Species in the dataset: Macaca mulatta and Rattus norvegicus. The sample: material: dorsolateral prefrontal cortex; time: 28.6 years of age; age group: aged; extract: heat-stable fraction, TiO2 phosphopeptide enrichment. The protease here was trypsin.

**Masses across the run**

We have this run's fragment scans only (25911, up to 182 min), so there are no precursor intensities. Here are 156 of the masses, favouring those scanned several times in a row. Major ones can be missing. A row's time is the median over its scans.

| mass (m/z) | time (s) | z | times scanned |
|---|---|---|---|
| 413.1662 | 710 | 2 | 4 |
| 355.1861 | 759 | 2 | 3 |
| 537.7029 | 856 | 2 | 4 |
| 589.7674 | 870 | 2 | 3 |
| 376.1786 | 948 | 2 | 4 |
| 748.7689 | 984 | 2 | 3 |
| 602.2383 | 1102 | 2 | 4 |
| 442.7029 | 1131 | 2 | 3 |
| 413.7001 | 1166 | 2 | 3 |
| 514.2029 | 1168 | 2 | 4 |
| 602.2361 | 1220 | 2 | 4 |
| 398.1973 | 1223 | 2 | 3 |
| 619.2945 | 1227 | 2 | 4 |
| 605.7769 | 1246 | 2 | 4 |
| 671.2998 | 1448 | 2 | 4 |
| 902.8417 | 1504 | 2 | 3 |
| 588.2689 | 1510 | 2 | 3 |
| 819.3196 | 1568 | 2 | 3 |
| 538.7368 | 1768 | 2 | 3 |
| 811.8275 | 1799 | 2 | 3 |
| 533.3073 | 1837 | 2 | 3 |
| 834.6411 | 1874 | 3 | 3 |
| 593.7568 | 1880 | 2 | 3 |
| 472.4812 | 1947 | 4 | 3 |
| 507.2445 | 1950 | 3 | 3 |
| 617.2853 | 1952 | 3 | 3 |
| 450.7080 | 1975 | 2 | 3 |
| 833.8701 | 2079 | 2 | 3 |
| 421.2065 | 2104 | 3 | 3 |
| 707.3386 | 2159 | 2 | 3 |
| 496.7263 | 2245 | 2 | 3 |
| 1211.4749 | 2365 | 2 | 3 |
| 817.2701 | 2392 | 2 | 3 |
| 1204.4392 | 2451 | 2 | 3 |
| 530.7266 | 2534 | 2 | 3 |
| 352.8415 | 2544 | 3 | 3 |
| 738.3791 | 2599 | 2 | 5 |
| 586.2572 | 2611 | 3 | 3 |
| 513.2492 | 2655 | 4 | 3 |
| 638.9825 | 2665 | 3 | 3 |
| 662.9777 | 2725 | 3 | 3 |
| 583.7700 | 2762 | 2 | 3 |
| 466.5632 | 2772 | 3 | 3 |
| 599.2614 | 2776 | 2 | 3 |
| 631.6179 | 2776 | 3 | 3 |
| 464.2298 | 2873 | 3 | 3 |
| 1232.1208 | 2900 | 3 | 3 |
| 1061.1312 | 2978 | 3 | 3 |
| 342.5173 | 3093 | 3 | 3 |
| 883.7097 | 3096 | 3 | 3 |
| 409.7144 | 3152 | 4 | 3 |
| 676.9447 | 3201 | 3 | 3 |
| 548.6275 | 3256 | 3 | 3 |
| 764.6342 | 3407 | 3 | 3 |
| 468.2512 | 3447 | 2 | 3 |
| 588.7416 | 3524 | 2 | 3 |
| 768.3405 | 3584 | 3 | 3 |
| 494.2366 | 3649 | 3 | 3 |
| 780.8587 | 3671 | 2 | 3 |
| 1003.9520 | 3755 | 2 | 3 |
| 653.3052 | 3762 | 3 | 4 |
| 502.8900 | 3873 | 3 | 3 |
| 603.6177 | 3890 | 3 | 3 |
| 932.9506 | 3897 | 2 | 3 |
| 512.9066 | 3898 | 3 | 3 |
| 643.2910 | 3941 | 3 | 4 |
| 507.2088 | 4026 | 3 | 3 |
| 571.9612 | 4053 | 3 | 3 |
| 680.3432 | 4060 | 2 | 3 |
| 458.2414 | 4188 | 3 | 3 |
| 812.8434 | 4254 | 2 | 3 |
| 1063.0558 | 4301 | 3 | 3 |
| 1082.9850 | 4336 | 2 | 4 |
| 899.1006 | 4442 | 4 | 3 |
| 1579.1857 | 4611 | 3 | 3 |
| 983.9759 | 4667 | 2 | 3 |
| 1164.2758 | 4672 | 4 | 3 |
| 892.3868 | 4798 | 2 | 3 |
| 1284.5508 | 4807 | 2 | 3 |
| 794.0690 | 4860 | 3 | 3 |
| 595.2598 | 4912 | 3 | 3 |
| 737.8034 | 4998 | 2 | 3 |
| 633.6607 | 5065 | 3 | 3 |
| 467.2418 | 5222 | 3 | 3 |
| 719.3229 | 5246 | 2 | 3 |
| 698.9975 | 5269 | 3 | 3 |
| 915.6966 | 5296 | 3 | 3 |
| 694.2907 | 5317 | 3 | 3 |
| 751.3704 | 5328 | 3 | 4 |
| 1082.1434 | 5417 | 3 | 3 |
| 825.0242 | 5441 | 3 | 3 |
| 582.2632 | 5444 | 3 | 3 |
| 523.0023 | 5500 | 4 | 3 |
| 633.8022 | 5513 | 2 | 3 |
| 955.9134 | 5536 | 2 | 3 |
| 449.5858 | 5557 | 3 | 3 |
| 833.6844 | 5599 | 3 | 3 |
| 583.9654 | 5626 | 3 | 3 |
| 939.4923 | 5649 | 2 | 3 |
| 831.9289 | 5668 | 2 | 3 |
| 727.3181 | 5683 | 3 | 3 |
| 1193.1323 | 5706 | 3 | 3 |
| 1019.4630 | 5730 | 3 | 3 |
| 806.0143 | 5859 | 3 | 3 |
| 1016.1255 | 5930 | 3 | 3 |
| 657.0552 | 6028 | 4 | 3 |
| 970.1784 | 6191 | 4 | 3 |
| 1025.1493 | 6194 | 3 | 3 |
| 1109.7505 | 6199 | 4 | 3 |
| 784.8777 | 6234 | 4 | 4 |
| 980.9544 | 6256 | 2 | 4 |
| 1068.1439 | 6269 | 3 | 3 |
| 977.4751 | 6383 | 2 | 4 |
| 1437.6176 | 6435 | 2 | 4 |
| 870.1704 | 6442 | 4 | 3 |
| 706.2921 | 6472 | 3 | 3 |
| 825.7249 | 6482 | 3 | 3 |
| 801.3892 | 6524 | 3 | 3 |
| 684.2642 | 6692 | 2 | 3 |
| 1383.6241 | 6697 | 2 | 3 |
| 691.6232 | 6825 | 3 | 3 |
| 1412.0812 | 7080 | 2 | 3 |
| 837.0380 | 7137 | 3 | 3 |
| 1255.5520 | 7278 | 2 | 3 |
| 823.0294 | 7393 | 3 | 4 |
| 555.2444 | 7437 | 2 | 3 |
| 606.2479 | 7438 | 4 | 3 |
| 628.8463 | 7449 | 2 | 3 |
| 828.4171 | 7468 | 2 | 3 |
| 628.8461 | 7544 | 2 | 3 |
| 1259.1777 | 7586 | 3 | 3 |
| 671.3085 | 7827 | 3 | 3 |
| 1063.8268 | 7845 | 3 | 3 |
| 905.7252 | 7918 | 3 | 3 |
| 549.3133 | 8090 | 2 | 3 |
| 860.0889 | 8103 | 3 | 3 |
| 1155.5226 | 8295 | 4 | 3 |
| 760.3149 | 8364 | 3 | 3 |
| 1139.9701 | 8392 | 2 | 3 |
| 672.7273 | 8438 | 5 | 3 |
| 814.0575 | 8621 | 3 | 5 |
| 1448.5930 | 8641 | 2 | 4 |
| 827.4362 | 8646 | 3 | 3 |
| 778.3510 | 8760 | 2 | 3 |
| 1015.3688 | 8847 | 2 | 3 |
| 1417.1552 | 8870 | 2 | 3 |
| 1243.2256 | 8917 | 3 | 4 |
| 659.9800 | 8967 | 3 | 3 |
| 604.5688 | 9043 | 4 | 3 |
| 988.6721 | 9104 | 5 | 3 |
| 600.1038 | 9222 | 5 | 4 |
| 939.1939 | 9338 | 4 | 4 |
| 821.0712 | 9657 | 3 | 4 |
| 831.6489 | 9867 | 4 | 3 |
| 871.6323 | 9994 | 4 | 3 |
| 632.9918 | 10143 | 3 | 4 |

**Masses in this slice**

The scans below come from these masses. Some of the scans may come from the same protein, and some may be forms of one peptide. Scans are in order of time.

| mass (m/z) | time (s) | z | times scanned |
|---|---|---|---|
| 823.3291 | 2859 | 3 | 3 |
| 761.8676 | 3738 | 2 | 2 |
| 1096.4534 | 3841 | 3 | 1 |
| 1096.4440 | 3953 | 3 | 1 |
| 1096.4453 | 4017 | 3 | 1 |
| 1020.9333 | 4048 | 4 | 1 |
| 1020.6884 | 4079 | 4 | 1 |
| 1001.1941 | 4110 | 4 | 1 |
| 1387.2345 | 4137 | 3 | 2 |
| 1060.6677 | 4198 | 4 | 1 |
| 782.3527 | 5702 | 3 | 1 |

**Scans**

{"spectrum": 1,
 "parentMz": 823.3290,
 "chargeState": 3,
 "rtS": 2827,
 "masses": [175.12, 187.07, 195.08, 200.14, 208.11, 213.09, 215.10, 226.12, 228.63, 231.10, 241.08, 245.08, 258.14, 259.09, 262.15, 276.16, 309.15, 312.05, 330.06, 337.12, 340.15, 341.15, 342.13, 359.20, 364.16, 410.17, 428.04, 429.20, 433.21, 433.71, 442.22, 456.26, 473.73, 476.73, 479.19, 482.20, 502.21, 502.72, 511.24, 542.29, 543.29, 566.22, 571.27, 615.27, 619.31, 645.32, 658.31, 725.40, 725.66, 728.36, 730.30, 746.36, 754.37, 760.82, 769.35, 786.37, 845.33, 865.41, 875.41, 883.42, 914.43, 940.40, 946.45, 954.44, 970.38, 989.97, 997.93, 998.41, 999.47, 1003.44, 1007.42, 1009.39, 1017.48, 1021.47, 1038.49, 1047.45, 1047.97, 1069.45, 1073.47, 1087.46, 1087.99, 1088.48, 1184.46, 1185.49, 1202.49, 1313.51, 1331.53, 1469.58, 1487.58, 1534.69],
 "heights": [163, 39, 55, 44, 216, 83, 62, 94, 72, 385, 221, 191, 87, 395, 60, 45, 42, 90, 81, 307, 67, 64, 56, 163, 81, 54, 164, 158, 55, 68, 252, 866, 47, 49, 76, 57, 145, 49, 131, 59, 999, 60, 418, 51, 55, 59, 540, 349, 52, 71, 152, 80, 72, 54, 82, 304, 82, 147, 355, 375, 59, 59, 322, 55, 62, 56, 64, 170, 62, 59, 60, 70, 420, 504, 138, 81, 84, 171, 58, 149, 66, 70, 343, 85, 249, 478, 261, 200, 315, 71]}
Suggested sequence: EEVDEDRDVDESS(ph)PQDSPPSR
Estimated probability: 0.95
Lower-ranked matches: none
From: Microtubule-associated protein (MAPT, F6R387)
Identified fragments: [(175.12, "y_1"), (262.15, "y_2"), (359.20, "y_3"), (456.26, "y_4"), (228.63, "y_4^2+"), (543.29, "y_5"), (658.31, "y_6"), (786.37, "y_7"), (883.42, "y_8"), (442.22, "y_8^2+"), (998.41, "y_17^2+"), (259.09, "b_2"), (1087.46, "b_9"), (1202.49, "b_10"), (1331.53, "b_11"), (769.35, "y_7-NH3"), (865.41, "y_8-H2O"), (433.21, "y_8-H2O^2+"), (433.71, "y_8-NH3^2+"), (476.73, "y_9-H3PO4^2+"), (241.08, "b_2-H2O"), (340.15, "b_3-H2O"), (970.38, "b_8-H2O"), (1069.45, "b_9-H2O"), (1184.46, "b_10-H2O"), (1313.51, "b_11-H2O"), (1487.58, "b_13-H3PO4"), (231.10, "a_2"), (215.10, "internal-VD"), (226.12, "internal-PQ"), (245.08, "internal-DE"), (341.15, "internal-PQD")]

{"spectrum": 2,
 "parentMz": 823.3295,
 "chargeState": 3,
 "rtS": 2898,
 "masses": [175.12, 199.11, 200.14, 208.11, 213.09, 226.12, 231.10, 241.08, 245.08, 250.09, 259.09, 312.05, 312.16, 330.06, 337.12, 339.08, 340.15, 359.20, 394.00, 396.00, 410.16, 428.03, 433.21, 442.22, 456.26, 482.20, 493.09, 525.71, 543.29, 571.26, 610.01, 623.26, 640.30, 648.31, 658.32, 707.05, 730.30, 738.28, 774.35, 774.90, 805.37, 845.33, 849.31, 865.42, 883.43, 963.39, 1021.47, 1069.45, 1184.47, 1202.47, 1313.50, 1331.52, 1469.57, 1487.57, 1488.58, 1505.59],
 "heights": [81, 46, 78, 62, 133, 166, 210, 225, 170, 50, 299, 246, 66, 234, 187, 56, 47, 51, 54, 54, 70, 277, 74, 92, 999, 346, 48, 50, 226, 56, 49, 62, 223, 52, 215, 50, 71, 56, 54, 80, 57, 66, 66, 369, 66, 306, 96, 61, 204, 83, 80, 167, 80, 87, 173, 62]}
The same precursor as scan 1. A modification may sit on another residue here, which would move the fragments between the two sites. Shared peaks include that scan's b_2, b_10, b_11, y_1, y_3 and y_4.
Suggested sequence: EEVDEDRDVDESSPQDS(ph)PPSR
Estimated probability: 0.99
Lower-ranked matches: none
From: Microtubule-associated protein (MAPT, F6R387)
Identified fragments: [(175.12, "y_1"), (359.20, "y_3"), (456.26, "y_4"), (623.26, "y_5"), (738.28, "y_6"), (963.39, "y_8"), (482.20, "y_8^2+"), (525.71, "y_9^2+"), (259.09, "b_2"), (1202.47, "b_10"), (1331.52, "b_11"), (1505.59, "b_13"), (640.30, "y_6-H3PO4"), (849.31, "y_7-NH3"), (865.42, "y_8-H3PO4"), (433.21, "y_8-H3PO4^2+"), (241.08, "b_2-H2O"), (340.15, "b_3-H2O"), (1069.45, "b_9-H2O"), (1184.47, "b_10-H2O"), (1313.50, "b_11-H2O"), (1487.57, "b_13-H2O"), (1488.58, "b_13-NH3"), (231.10, "a_2"), (226.12, "internal-PQ"), (245.08, "internal-DE")]

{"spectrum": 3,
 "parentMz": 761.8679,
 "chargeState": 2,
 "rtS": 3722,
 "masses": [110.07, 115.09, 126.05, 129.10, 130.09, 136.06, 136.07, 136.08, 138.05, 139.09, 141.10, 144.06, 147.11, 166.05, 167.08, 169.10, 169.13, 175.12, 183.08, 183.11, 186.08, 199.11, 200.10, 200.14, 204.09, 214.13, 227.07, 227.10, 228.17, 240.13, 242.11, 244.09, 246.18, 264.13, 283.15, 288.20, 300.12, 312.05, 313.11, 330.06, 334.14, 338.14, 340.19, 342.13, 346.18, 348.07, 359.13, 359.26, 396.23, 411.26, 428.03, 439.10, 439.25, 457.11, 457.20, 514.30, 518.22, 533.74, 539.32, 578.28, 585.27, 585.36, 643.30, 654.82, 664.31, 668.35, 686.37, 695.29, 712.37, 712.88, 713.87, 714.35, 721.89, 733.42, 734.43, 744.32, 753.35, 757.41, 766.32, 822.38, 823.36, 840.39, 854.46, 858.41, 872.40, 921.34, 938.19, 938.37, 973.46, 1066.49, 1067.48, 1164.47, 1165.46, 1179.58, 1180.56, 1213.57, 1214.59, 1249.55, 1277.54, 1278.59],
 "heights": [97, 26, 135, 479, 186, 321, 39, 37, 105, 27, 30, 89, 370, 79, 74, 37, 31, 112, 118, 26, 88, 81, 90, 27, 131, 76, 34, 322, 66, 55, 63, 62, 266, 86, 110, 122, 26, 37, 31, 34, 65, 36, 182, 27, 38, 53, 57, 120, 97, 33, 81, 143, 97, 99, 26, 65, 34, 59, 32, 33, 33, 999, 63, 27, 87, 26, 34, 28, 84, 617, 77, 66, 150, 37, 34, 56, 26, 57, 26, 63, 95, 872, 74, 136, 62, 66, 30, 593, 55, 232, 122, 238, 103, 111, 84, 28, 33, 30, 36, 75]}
Suggested sequence: RGS(ph)LSNAGDPEIVK
Estimated probability: 0.75
Lower-ranked matches: RGSLS(ph)NAGDPEIVK (0.25)
Positional isomers that this scan does not fully resolve.
From: Nardilysin (NRDC, G7MGZ7)
Identified fragments for the first candidate: [(147.11, "y_1"), (246.18, "y_2"), (359.26, "y_3"), (585.36, "y_5"), (757.41, "y_7"), (214.13, "b_2"), (695.29, "b_6"), (766.32, "b_7"), (938.37, "b_9"), (518.22, "b_10^2+"), (1164.47, "b_11"), (1277.54, "b_12"), (129.10, "y_1-H2O"), (130.09, "y_1-NH3"), (228.17, "y_2-H2O"), (283.15, "b_3-H3PO4"), (396.23, "b_4-H3PO4"), (668.35, "b_7-H3PO4"), (840.39, "b_9-H3PO4"), (921.34, "b_9-NH3"), (1066.49, "b_11-H3PO4"), (533.74, "b_11-H3PO4^2+"), (1179.58, "b_12-H3PO4"), (1249.55, "a_12"), (712.88, "precursor-H3PO4^2+"), (753.35, "precursor-NH3^2+"), (199.11, "internal-PE-CO"), (227.10, "internal-PE"), (244.09, "internal-AGD"), (340.19, "internal-PEI"), (342.13, "internal-DPE"), (439.25, "internal-PEIV")]

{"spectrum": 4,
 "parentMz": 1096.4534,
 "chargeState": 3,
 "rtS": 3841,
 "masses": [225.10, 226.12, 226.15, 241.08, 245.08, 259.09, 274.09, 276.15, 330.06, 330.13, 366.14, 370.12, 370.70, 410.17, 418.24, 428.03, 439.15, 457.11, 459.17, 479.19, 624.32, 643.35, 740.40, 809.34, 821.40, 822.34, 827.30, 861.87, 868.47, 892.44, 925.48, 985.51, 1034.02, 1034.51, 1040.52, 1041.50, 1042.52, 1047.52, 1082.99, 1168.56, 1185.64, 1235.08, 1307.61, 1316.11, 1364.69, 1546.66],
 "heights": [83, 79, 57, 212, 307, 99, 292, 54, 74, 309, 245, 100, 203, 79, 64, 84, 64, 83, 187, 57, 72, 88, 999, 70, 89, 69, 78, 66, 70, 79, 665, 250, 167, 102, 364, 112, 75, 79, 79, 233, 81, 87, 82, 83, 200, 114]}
Suggested sequence: DVDESS(ph)PQDS(ph)PPSRVS(ph)PVQDGQPPQTAAR
Estimated probability: 0.55
Lower-ranked matches: DVDESS(ph)PQDS(ph)PPS(ph)RVSPVQDGQPPQTAAR (0.10); DVDES(ph)SPQDS(ph)PPSRVS(ph)PVQDGQPPQTAAR (0.10); DVDES(ph)S(ph)PQDSPPSRVS(ph)PVQDGQPPQTAAR (0.05)
Positional isomers that this scan does not fully resolve.
From: Microtubule-associated protein (MAPT, F6R387)
Identified fragments for the first candidate: [(418.24, "y_4"), (643.35, "y_6"), (740.40, "y_7"), (370.70, "y_7^2+"), (868.47, "y_8"), (925.48, "y_9"), (1040.52, "y_10"), (1168.56, "y_11"), (1364.69, "y_13"), (1034.51, "y_19^2+"), (330.13, "b_3"), (459.17, "b_4"), (985.51, "y_19-H3PO4^2+"), (226.12, "internal-PQ"), (245.08, "internal-DE")]

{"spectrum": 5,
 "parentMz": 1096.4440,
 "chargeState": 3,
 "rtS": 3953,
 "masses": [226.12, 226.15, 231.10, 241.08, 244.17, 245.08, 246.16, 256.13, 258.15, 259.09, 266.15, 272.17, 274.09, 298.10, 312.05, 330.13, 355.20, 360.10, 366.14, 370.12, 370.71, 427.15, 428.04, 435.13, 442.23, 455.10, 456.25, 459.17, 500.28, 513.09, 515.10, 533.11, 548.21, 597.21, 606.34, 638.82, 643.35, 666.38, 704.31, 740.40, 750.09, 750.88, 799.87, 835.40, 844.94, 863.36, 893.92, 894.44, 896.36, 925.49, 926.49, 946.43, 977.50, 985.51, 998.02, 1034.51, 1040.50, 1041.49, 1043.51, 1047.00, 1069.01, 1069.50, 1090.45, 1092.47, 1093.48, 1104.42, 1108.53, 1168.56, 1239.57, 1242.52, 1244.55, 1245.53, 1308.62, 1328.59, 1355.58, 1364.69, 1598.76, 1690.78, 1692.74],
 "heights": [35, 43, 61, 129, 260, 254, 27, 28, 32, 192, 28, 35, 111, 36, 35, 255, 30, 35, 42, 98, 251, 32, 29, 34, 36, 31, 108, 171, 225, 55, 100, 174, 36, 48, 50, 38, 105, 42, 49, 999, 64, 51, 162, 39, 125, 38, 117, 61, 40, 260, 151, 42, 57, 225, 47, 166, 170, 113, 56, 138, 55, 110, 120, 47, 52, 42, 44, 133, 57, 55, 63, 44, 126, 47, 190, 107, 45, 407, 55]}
Suggested sequence: DVDESS(ph)PQDS(ph)PPSRVS(ph)PVQDGQPPQTAAR
Estimated probability: 0.70
Lower-ranked matches: DVDES(ph)SPQDS(ph)PPSRVS(ph)PVQDGQPPQTAAR (0.15)
Positional isomers that this scan does not fully resolve.
From: Microtubule-associated protein (MAPT, F6R387)
Identified fragments for the first candidate: [(246.16, "y_2"), (643.35, "y_6"), (740.40, "y_7"), (370.71, "y_7^2+"), (925.49, "y_9"), (1040.50, "y_10"), (1168.56, "y_11"), (1364.69, "y_13"), (893.92, "y_16^2+"), (1034.51, "y_19^2+"), (1239.57, "y_22^2+"), (330.13, "b_3"), (459.17, "b_4"), (844.94, "y_16-H3PO4^2+"), (985.51, "y_19-H3PO4^2+"), (1069.01, "y_20-H3PO4^2+"), (1090.45, "precursor-H2O^3+"), (226.12, "internal-PQ"), (245.08, "internal-DE"), (1069.50, "y_20-H3PO4^2+ 13C")]

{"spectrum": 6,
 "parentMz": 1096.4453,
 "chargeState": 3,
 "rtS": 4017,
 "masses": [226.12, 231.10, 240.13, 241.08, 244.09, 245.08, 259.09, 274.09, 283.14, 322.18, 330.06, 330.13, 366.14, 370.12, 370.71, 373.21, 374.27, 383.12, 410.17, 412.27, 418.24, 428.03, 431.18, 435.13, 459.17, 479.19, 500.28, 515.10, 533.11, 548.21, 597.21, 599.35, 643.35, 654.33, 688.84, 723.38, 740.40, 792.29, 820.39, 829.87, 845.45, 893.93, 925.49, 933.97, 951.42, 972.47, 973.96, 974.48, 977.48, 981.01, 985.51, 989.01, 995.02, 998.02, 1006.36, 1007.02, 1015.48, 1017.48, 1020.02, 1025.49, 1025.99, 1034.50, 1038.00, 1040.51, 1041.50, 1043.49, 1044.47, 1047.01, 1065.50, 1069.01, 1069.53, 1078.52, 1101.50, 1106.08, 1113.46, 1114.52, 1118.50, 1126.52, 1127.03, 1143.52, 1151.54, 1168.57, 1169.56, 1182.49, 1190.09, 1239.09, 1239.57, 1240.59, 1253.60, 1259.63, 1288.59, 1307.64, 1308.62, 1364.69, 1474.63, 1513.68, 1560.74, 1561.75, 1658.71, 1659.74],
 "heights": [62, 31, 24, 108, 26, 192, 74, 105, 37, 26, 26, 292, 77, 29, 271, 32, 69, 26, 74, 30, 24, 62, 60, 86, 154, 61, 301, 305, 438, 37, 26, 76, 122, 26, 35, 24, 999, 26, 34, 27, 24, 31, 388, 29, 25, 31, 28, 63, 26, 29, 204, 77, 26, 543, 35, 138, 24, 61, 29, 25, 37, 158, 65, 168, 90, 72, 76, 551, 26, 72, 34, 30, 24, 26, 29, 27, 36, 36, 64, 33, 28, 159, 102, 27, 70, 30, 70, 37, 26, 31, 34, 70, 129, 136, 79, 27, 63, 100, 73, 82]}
Suggested sequence: DVDESS(ph)PQDS(ph)PPSRVS(ph)PVQDGQPPQTAAR
Estimated probability: 0.75
Lower-ranked matches: DVDES(ph)SPQDS(ph)PPSRVS(ph)PVQDGQPPQTAAR (0.25)
Positional isomers that this scan does not fully resolve.
From: Microtubule-associated protein (MAPT, F6R387)
Identified fragments for the first candidate: [(418.24, "y_4"), (643.35, "y_6"), (322.18, "y_6^2+"), (740.40, "y_7"), (370.71, "y_7^2+"), (925.49, "y_9"), (1040.51, "y_10"), (1168.57, "y_11"), (1364.69, "y_13"), (893.93, "y_16^2+"), (1034.50, "y_19^2+"), (330.13, "b_3"), (459.17, "b_4"), (723.38, "y_7-NH3"), (1151.54, "y_11-NH3"), (1513.68, "y_14-H2O"), (985.51, "y_19-H3PO4^2+"), (1025.49, "y_19-H2O^2+"), (1025.99, "y_19-NH3^2+"), (1069.01, "y_20-H3PO4^2+"), (1126.52, "y_21-H3PO4^2+"), (1239.09, "y_23-H3PO4^2+"), (431.18, "a_4"), (283.14, "internal-GQP")]

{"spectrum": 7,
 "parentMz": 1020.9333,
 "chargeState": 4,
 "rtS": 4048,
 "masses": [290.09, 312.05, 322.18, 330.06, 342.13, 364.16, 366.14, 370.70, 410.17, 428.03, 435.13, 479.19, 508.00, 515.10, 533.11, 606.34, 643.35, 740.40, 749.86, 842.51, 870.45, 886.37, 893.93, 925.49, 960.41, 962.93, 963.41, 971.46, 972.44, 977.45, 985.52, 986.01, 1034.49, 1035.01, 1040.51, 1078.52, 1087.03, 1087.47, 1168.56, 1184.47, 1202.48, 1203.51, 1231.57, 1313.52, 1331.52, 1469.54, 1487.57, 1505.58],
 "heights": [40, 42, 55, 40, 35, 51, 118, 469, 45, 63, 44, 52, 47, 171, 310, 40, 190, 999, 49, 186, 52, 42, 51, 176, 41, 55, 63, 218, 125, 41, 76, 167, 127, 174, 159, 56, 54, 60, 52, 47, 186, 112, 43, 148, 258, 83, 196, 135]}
Suggested sequence: EEVDEDRDVDESSPQDS(ph)PPSRVS(ph)PVQDGQPPQTAAR isolated at M+1
Estimated probability: 0.60
Lower-ranked matches: EEVDEDRDVDESS(ph)PQDSPPSRVS(ph)PVQDGQPPQTAAR isolated at M+1 (0.15); EEVDEDRDVDESSPQDS(ph)PPS(ph)RVSPVQDGQPPQTAAR isolated at M+1 (0.05)
Positional isomers that this scan does not fully resolve.
From: Microtubule-associated protein (MAPT, F6R387), if the peptide is right
Identified fragments for the first candidate: [(643.35, "y_6"), (322.18, "y_6^2+"), (740.40, "y_7"), (370.70, "y_7^2+"), (925.49, "y_9"), (1040.51, "y_10"), (1168.56, "y_11"), (893.93, "y_16^2+"), (1034.49, "y_19^2+"), (1202.48, "b_10"), (1331.52, "b_11"), (1505.58, "b_13"), (977.45, "y_18-NH3^2+"), (985.52, "y_19-H3PO4^2+"), (1184.47, "b_10-H2O"), (1313.52, "b_11-H2O"), (1487.57, "b_13-H2O")]

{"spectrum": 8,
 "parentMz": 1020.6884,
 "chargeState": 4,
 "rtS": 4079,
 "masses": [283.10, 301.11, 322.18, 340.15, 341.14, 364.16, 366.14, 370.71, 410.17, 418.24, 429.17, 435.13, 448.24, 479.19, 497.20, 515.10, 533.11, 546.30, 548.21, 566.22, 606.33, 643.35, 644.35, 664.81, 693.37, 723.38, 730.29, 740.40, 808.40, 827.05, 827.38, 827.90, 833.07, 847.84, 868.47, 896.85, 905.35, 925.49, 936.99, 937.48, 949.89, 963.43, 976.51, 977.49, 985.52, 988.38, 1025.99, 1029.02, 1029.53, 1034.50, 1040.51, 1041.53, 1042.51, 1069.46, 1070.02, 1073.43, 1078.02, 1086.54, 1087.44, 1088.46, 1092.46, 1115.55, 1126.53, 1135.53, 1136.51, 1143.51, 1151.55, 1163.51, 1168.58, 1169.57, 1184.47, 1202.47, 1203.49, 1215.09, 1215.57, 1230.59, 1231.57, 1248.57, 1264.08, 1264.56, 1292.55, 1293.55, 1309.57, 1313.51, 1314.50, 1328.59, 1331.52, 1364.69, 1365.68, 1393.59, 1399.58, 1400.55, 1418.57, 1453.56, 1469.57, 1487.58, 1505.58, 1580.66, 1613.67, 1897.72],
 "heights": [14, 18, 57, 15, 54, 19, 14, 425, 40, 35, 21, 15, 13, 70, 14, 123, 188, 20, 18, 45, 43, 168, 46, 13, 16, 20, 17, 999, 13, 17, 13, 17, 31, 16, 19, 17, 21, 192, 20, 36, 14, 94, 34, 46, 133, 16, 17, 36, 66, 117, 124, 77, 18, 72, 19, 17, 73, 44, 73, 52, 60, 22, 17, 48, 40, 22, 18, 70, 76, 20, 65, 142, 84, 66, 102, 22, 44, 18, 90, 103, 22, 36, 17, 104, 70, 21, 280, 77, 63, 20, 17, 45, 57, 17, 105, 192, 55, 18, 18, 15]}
Relative to scan 1, the neutral mass is about 1611.76 Da heavier. Recurring here: that scan's b_9, b_10 and b_11. Shifted by that mass, divided by the ion's charge: that scan's y_4^2+ to 1034.50 (y_19^2+ here).
Suggested sequence: EEVDEDRDVDESS(ph)PQDSPPSRVS(ph)PVQDGQPPQTAAR
Estimated probability: 0.70
Lower-ranked matches: EEVDEDRDVDESS(ph)PQDSPPS(ph)RVSPVQDGQPPQTAAR (0.15); EEVDEDRDVDESSPQDS(ph)PPSRVS(ph)PVQDGQPPQTAAR (0.05)
Positional isomers that this scan does not fully resolve.
From: Microtubule-associated protein (MAPT, F6R387)
Identified fragments for the first candidate: [(418.24, "y_4"), (546.30, "y_5"), (643.35, "y_6"), (322.18, "y_6^2+"), (740.40, "y_7"), (370.71, "y_7^2+"), (868.47, "y_8"), (925.49, "y_9"), (1040.51, "y_10"), (1168.58, "y_11"), (1364.69, "y_13"), (1034.50, "y_19^2+"), (1078.02, "y_20^2+"), (1135.53, "y_21^2+"), (988.38, "b_8"), (1087.44, "b_9"), (1202.47, "b_10"), (1331.52, "b_11"), (1418.57, "b_12"), (723.38, "y_7-NH3"), (1151.55, "y_11-NH3"), (936.99, "y_18-H3PO4^2+"), (985.52, "y_19-H3PO4^2+"), (1025.99, "y_19-NH3^2+"), (1029.02, "y_20-H3PO4^2+"), (1086.54, "y_21-H3PO4^2+"), (1126.53, "y_21-H2O^2+"), (340.15, "b_3-H2O"), (1069.46, "b_9-H2O"), (1184.47, "b_10-H2O"), (1313.51, "b_11-H2O"), (1314.50, "b_11-NH3"), (1400.55, "b_12-H2O"), (1487.58, "b_13-H3PO4"), (301.11, "internal-QDG"), (341.14, "internal-PQD"), (429.17, "internal-QDGQ"), (1029.53, "y_20-H3PO4^2+ 13C")]

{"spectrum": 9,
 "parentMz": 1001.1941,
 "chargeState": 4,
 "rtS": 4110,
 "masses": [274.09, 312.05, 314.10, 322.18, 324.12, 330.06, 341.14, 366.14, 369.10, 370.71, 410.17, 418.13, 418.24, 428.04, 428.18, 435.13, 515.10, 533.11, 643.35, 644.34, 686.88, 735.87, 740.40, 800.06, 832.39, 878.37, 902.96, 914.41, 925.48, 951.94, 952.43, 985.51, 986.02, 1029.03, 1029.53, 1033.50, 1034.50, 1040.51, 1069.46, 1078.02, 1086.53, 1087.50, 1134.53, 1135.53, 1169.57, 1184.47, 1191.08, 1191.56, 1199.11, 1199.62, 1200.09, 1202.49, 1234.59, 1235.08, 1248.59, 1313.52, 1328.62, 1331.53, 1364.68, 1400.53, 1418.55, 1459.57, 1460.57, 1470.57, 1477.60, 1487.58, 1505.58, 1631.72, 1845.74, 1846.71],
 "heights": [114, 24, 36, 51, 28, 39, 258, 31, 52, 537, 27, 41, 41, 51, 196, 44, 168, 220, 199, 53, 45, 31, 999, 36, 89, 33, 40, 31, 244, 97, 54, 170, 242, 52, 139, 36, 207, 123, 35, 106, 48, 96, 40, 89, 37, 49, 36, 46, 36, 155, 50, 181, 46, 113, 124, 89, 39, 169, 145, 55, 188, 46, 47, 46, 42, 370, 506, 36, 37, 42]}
Suggested sequence: EEVDEDRDVDESSPQDSPPSRVS(ph)PVQDGQPPQTAAR isolated at M+2
Estimated probability: 0.70
Lower-ranked matches: EEVDEDRDVDESSPQDSPPS(ph)RVSPVQDGQPPQTAAR isolated at M+2 (0.15)
Positional isomers that this scan does not fully resolve.
From: Microtubule-associated protein (MAPT, F6R387)
Identified fragments for the first candidate: [(418.24, "y_4"), (643.35, "y_6"), (322.18, "y_6^2+"), (740.40, "y_7"), (370.71, "y_7^2+"), (925.48, "y_9"), (1040.51, "y_10"), (1364.68, "y_13"), (1034.50, "y_19^2+"), (1078.02, "y_20^2+"), (1135.53, "y_21^2+"), (832.39, "y_23^3+"), (1202.49, "b_10"), (1331.53, "b_11"), (1418.55, "b_12"), (1505.58, "b_13"), (1845.74, "b_16"), (985.51, "y_19-H3PO4^2+"), (1029.03, "y_20-H3PO4^2+"), (1086.53, "y_21-H3PO4^2+"), (1199.11, "y_23-H3PO4^2+"), (428.18, "b_7-H2O^2+"), (1069.46, "b_9-H2O"), (1184.47, "b_10-H2O"), (1313.52, "b_11-H2O"), (1400.53, "b_12-H2O"), (1487.58, "b_13-H2O"), (341.14, "internal-PQD"), (986.02, "y_19-H3PO4^2+ 13C"), (1029.53, "y_20-H3PO4^2+ 13C"), (1199.62, "y_23-H3PO4^2+ 13C")]

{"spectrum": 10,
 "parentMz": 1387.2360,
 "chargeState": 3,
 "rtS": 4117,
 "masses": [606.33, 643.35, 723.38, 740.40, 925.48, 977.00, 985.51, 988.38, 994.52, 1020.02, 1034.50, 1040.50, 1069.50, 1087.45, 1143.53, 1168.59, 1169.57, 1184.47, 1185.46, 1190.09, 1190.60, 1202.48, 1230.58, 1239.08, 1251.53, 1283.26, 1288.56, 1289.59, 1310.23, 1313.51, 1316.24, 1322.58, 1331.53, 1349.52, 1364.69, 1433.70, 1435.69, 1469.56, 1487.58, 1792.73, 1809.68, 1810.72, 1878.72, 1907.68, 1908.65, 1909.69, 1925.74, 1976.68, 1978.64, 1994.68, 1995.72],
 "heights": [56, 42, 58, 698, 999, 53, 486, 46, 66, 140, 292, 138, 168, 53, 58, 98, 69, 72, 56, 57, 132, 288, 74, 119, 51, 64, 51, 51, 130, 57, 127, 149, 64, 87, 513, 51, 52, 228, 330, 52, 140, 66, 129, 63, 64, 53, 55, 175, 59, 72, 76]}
Compared with scan 1, the neutral mass is about 1691.72 Da heavier. Recurring here: that scan's b_9, b_10 and b_11.
Suggested sequence: EEVDEDRDVDESS(ph)PQDS(ph)PPSRVS(ph)PVQDGQPPQTAAR
Estimated probability: 0.75
Lower-ranked matches: EEVDEDRDVDESS(ph)PQDS(ph)PPS(ph)RVSPVQDGQPPQTAAR (0.10)
Positional isomers that this scan does not fully resolve.
From: Microtubule-associated protein (MAPT, F6R387)
Identified fragments for the first candidate: [(643.35, "y_6"), (740.40, "y_7"), (925.48, "y_9"), (1040.50, "y_10"), (1364.69, "y_13"), (1034.50, "y_19^2+"), (988.38, "b_8"), (1087.45, "b_9"), (1202.48, "b_10"), (1331.53, "b_11"), (723.38, "y_7-NH3"), (1433.70, "y_14-H3PO4"), (985.51, "y_19-H3PO4^2+"), (1239.08, "y_23-H3PO4^2+"), (1322.58, "y_24-H3PO4^2+"), (1184.47, "b_10-H2O"), (1185.46, "b_10-NH3"), (1313.51, "b_11-H2O"), (1487.58, "b_13-H3PO4"), (1907.68, "b_16-H2O"), (1908.65, "b_16-NH3"), (1994.68, "b_17-H3PO4"), (1349.52, "b_23-H3PO4^2+")]

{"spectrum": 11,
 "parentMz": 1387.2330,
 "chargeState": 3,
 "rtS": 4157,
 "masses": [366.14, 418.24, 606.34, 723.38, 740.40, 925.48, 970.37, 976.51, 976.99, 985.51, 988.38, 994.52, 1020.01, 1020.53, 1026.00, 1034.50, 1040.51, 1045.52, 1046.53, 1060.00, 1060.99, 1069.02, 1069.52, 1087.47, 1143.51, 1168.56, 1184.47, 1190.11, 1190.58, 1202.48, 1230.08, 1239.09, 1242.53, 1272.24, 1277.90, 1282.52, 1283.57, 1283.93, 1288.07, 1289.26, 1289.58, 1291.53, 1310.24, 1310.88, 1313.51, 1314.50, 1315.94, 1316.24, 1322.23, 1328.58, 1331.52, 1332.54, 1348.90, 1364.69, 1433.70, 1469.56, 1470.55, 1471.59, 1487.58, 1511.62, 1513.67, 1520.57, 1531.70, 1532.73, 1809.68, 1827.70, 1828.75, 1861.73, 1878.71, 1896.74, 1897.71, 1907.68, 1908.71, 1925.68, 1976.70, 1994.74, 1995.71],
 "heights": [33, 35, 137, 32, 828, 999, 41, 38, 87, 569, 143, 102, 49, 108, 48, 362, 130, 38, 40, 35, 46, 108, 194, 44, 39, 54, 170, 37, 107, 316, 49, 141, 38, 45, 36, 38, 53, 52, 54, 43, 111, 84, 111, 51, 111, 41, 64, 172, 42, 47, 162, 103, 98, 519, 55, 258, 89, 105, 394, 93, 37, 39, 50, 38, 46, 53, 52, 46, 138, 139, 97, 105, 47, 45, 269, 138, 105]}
Against scan 1, this peptide measures about 1691.71 Da heavier. The peaks in common include that scan's b_9, b_10 and b_11. Moved by the same mass, divided by the ion's charge: scan 1's y_8^2+ to 1288.07 (y_23^2+ here).
Suggested sequence: EEVDEDRDVDESS(ph)PQDS(ph)PPSRVS(ph)PVQDGQPPQTAAR
Estimated probability: 0.85
Lower-ranked matches: none
From: Microtubule-associated protein (MAPT, F6R387)
Identified fragments: [(418.24, "y_4"), (740.40, "y_7"), (925.48, "y_9"), (1040.51, "y_10"), (1168.56, "y_11"), (1364.69, "y_13"), (1531.70, "y_14"), (1034.50, "y_19^2+"), (1288.07, "y_23^2+"), (988.38, "b_8"), (1087.47, "b_9"), (1202.48, "b_10"), (1331.52, "b_11"), (1925.68, "b_16"), (723.38, "y_7-NH3"), (1433.70, "y_14-H3PO4"), (1513.67, "y_14-H2O"), (985.51, "y_19-H3PO4^2+"), (1026.00, "y_19-NH3^2+"), (1069.02, "y_20-H3PO4^2+"), (1239.09, "y_23-H3PO4^2+"), (970.37, "b_8-H2O"), (1184.47, "b_10-H2O"), (1313.51, "b_11-H2O"), (1314.50, "b_11-NH3"), (1487.58, "b_13-H3PO4"), (1827.70, "b_16-H3PO4"), (1907.68, "b_16-H2O"), (1994.74, "b_17-H3PO4"), (1511.62, "b_26-H3PO4^2+"), (1069.52, "y_20-H3PO4^2+ 13C")]

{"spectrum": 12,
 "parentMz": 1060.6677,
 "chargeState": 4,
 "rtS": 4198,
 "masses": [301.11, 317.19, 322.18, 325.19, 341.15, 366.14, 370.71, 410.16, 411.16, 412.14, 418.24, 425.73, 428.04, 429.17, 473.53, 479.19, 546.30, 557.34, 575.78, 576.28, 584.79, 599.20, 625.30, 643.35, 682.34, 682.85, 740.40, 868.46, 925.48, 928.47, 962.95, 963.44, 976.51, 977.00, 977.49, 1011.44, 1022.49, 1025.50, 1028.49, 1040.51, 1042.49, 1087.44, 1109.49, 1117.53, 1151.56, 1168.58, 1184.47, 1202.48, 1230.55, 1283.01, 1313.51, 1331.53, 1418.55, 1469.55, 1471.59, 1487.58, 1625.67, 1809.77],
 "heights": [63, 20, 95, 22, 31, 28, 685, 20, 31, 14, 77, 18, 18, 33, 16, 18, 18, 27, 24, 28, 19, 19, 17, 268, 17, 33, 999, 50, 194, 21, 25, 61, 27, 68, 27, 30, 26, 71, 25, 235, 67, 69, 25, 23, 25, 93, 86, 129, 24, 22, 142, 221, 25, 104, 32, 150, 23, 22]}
Against scan 11, this peptide measures about 79.96 Da heavier. Recurring here: that scan's b_9, b_10, b_11, y_4, y_7, y_9, y_10 and y_11.
Suggested sequence: EEVDEDRDVDESS(ph)PQDS(ph)PPS(ph)RVS(ph)PVQDGQPPQTAAR
Estimated probability: 0.85
Lower-ranked matches: none
From: Microtubule-associated protein (MAPT, F6R387)
Identified fragments: [(317.19, "y_3"), (418.24, "y_4"), (546.30, "y_5"), (643.35, "y_6"), (322.18, "y_6^2+"), (740.40, "y_7"), (370.71, "y_7^2+"), (868.46, "y_8"), (925.48, "y_9"), (1040.51, "y_10"), (1168.58, "y_11"), (584.79, "y_11^2+"), (682.85, "y_13^2+"), (1087.44, "b_9"), (1202.48, "b_10"), (1331.53, "b_11"), (1418.55, "b_12"), (425.73, "y_8-H2O^2+"), (1022.49, "y_10-H2O"), (1151.56, "y_11-NH3"), (575.78, "y_11-H2O^2+"), (576.28, "y_11-NH3^2+"), (1025.50, "y_19-H3PO4^2+"), (1230.55, "y_22-H3PO4^2+"), (1184.47, "b_10-H2O"), (1313.51, "b_11-H2O"), (1487.58, "b_13-H3PO4"), (301.11, "internal-QDG"), (325.19, "internal-PVQ"), (341.15, "internal-PQD"), (429.17, "internal-QDGQ")]

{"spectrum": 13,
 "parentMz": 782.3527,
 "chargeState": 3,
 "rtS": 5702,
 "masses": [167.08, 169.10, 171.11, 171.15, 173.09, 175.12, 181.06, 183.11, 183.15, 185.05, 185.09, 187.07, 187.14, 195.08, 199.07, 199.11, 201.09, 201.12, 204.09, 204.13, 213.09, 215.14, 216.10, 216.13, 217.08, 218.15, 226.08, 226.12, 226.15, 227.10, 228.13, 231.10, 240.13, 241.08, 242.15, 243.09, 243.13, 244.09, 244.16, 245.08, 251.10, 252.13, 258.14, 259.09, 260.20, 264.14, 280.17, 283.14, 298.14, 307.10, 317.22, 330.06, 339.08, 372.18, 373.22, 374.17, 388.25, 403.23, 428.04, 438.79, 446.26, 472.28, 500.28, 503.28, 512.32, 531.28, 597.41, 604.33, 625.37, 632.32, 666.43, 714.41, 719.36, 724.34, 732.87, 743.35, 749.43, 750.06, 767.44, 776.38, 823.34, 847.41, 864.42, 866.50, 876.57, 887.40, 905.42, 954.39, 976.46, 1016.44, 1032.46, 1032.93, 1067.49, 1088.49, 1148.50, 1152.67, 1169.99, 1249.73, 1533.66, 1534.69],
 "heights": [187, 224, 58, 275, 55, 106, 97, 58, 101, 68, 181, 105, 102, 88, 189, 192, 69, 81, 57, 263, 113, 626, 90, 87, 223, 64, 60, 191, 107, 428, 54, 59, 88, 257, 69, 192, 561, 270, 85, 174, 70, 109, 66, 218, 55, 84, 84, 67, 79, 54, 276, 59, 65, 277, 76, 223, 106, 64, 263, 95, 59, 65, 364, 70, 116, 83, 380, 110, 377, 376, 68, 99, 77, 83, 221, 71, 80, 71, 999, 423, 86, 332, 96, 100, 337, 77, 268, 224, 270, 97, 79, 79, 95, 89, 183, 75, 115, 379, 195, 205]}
Suggested sequence: IEEIKTPDS(ph)FEESQGEEIGK
Estimated probability: 0.90
Lower-ranked matches: IEEIKT(ph)PDSFEESQGEEIGK (0.05)
Positional isomers that this scan does not fully resolve.
From: Capping protein regulator and myosin 1 linker 1 (CARMIL1, A0A5F7ZH71)
Identified fragments for the first candidate: [(204.13, "y_2"), (317.22, "y_3"), (446.26, "y_4"), (632.32, "y_6"), (847.41, "y_8"), (976.46, "y_9"), (243.13, "b_2"), (372.18, "b_3"), (714.41, "b_6"), (743.35, "y_7-NH3"), (1533.66, "y_14-H3PO4"), (1067.49, "y_19-H3PO4^2+"), (215.14, "a_2")]

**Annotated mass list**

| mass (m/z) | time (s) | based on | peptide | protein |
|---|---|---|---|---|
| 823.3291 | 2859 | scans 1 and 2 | EEVDEDRDVDESSPQDS(ph)PPSR | MAPT |
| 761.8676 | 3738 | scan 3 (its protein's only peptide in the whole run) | RGS(ph)LSNAGDPEIVK (site uncertain) | NRDC (rests on one peptide) |
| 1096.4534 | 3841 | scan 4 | DVDESS(ph)PQDS(ph)PPSRVS(ph)PVQDGQPPQTAAR (site uncertain) | MAPT |
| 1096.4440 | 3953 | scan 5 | DVDESS(ph)PQDS(ph)PPSRVS(ph)PVQDGQPPQTAAR (site uncertain) | MAPT |
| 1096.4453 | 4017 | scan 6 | DVDESS(ph)PQDS(ph)PPSRVS(ph)PVQDGQPPQTAAR (site uncertain) | MAPT |
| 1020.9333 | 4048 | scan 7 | EEVDEDRDVDESSPQDS(ph)PPSRVS(ph)PVQDGQPPQTAAR isolated at M+1 (uncertain) | MAPT, if the peptide is right |
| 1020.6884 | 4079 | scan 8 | EEVDEDRDVDESS(ph)PQDSPPSRVS(ph)PVQDGQPPQTAAR (site uncertain) | MAPT |
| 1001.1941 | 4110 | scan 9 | EEVDEDRDVDESSPQDSPPSRVS(ph)PVQDGQPPQTAAR isolated at M+2 (site uncertain) | MAPT |
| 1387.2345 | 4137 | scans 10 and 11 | EEVDEDRDVDESS(ph)PQDS(ph)PPSRVS(ph)PVQDGQPPQTAAR | MAPT |
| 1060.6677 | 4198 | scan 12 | EEVDEDRDVDESS(ph)PQDS(ph)PPS(ph)RVS(ph)PVQDGQPPQTAAR | MAPT |
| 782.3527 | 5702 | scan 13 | IEEIKTPDS(ph)FEESQGEEIGK (site uncertain) | CARMIL1 |

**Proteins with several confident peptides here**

- Scans 1, 2, 4, 5, 6, 8, 9, 10, 11 and 12: 3 peptides of Microtubule-associated protein (MAPT, F6R387). These scans cover residues 216-251 of its 776 residues. Scan 7 may belong here too.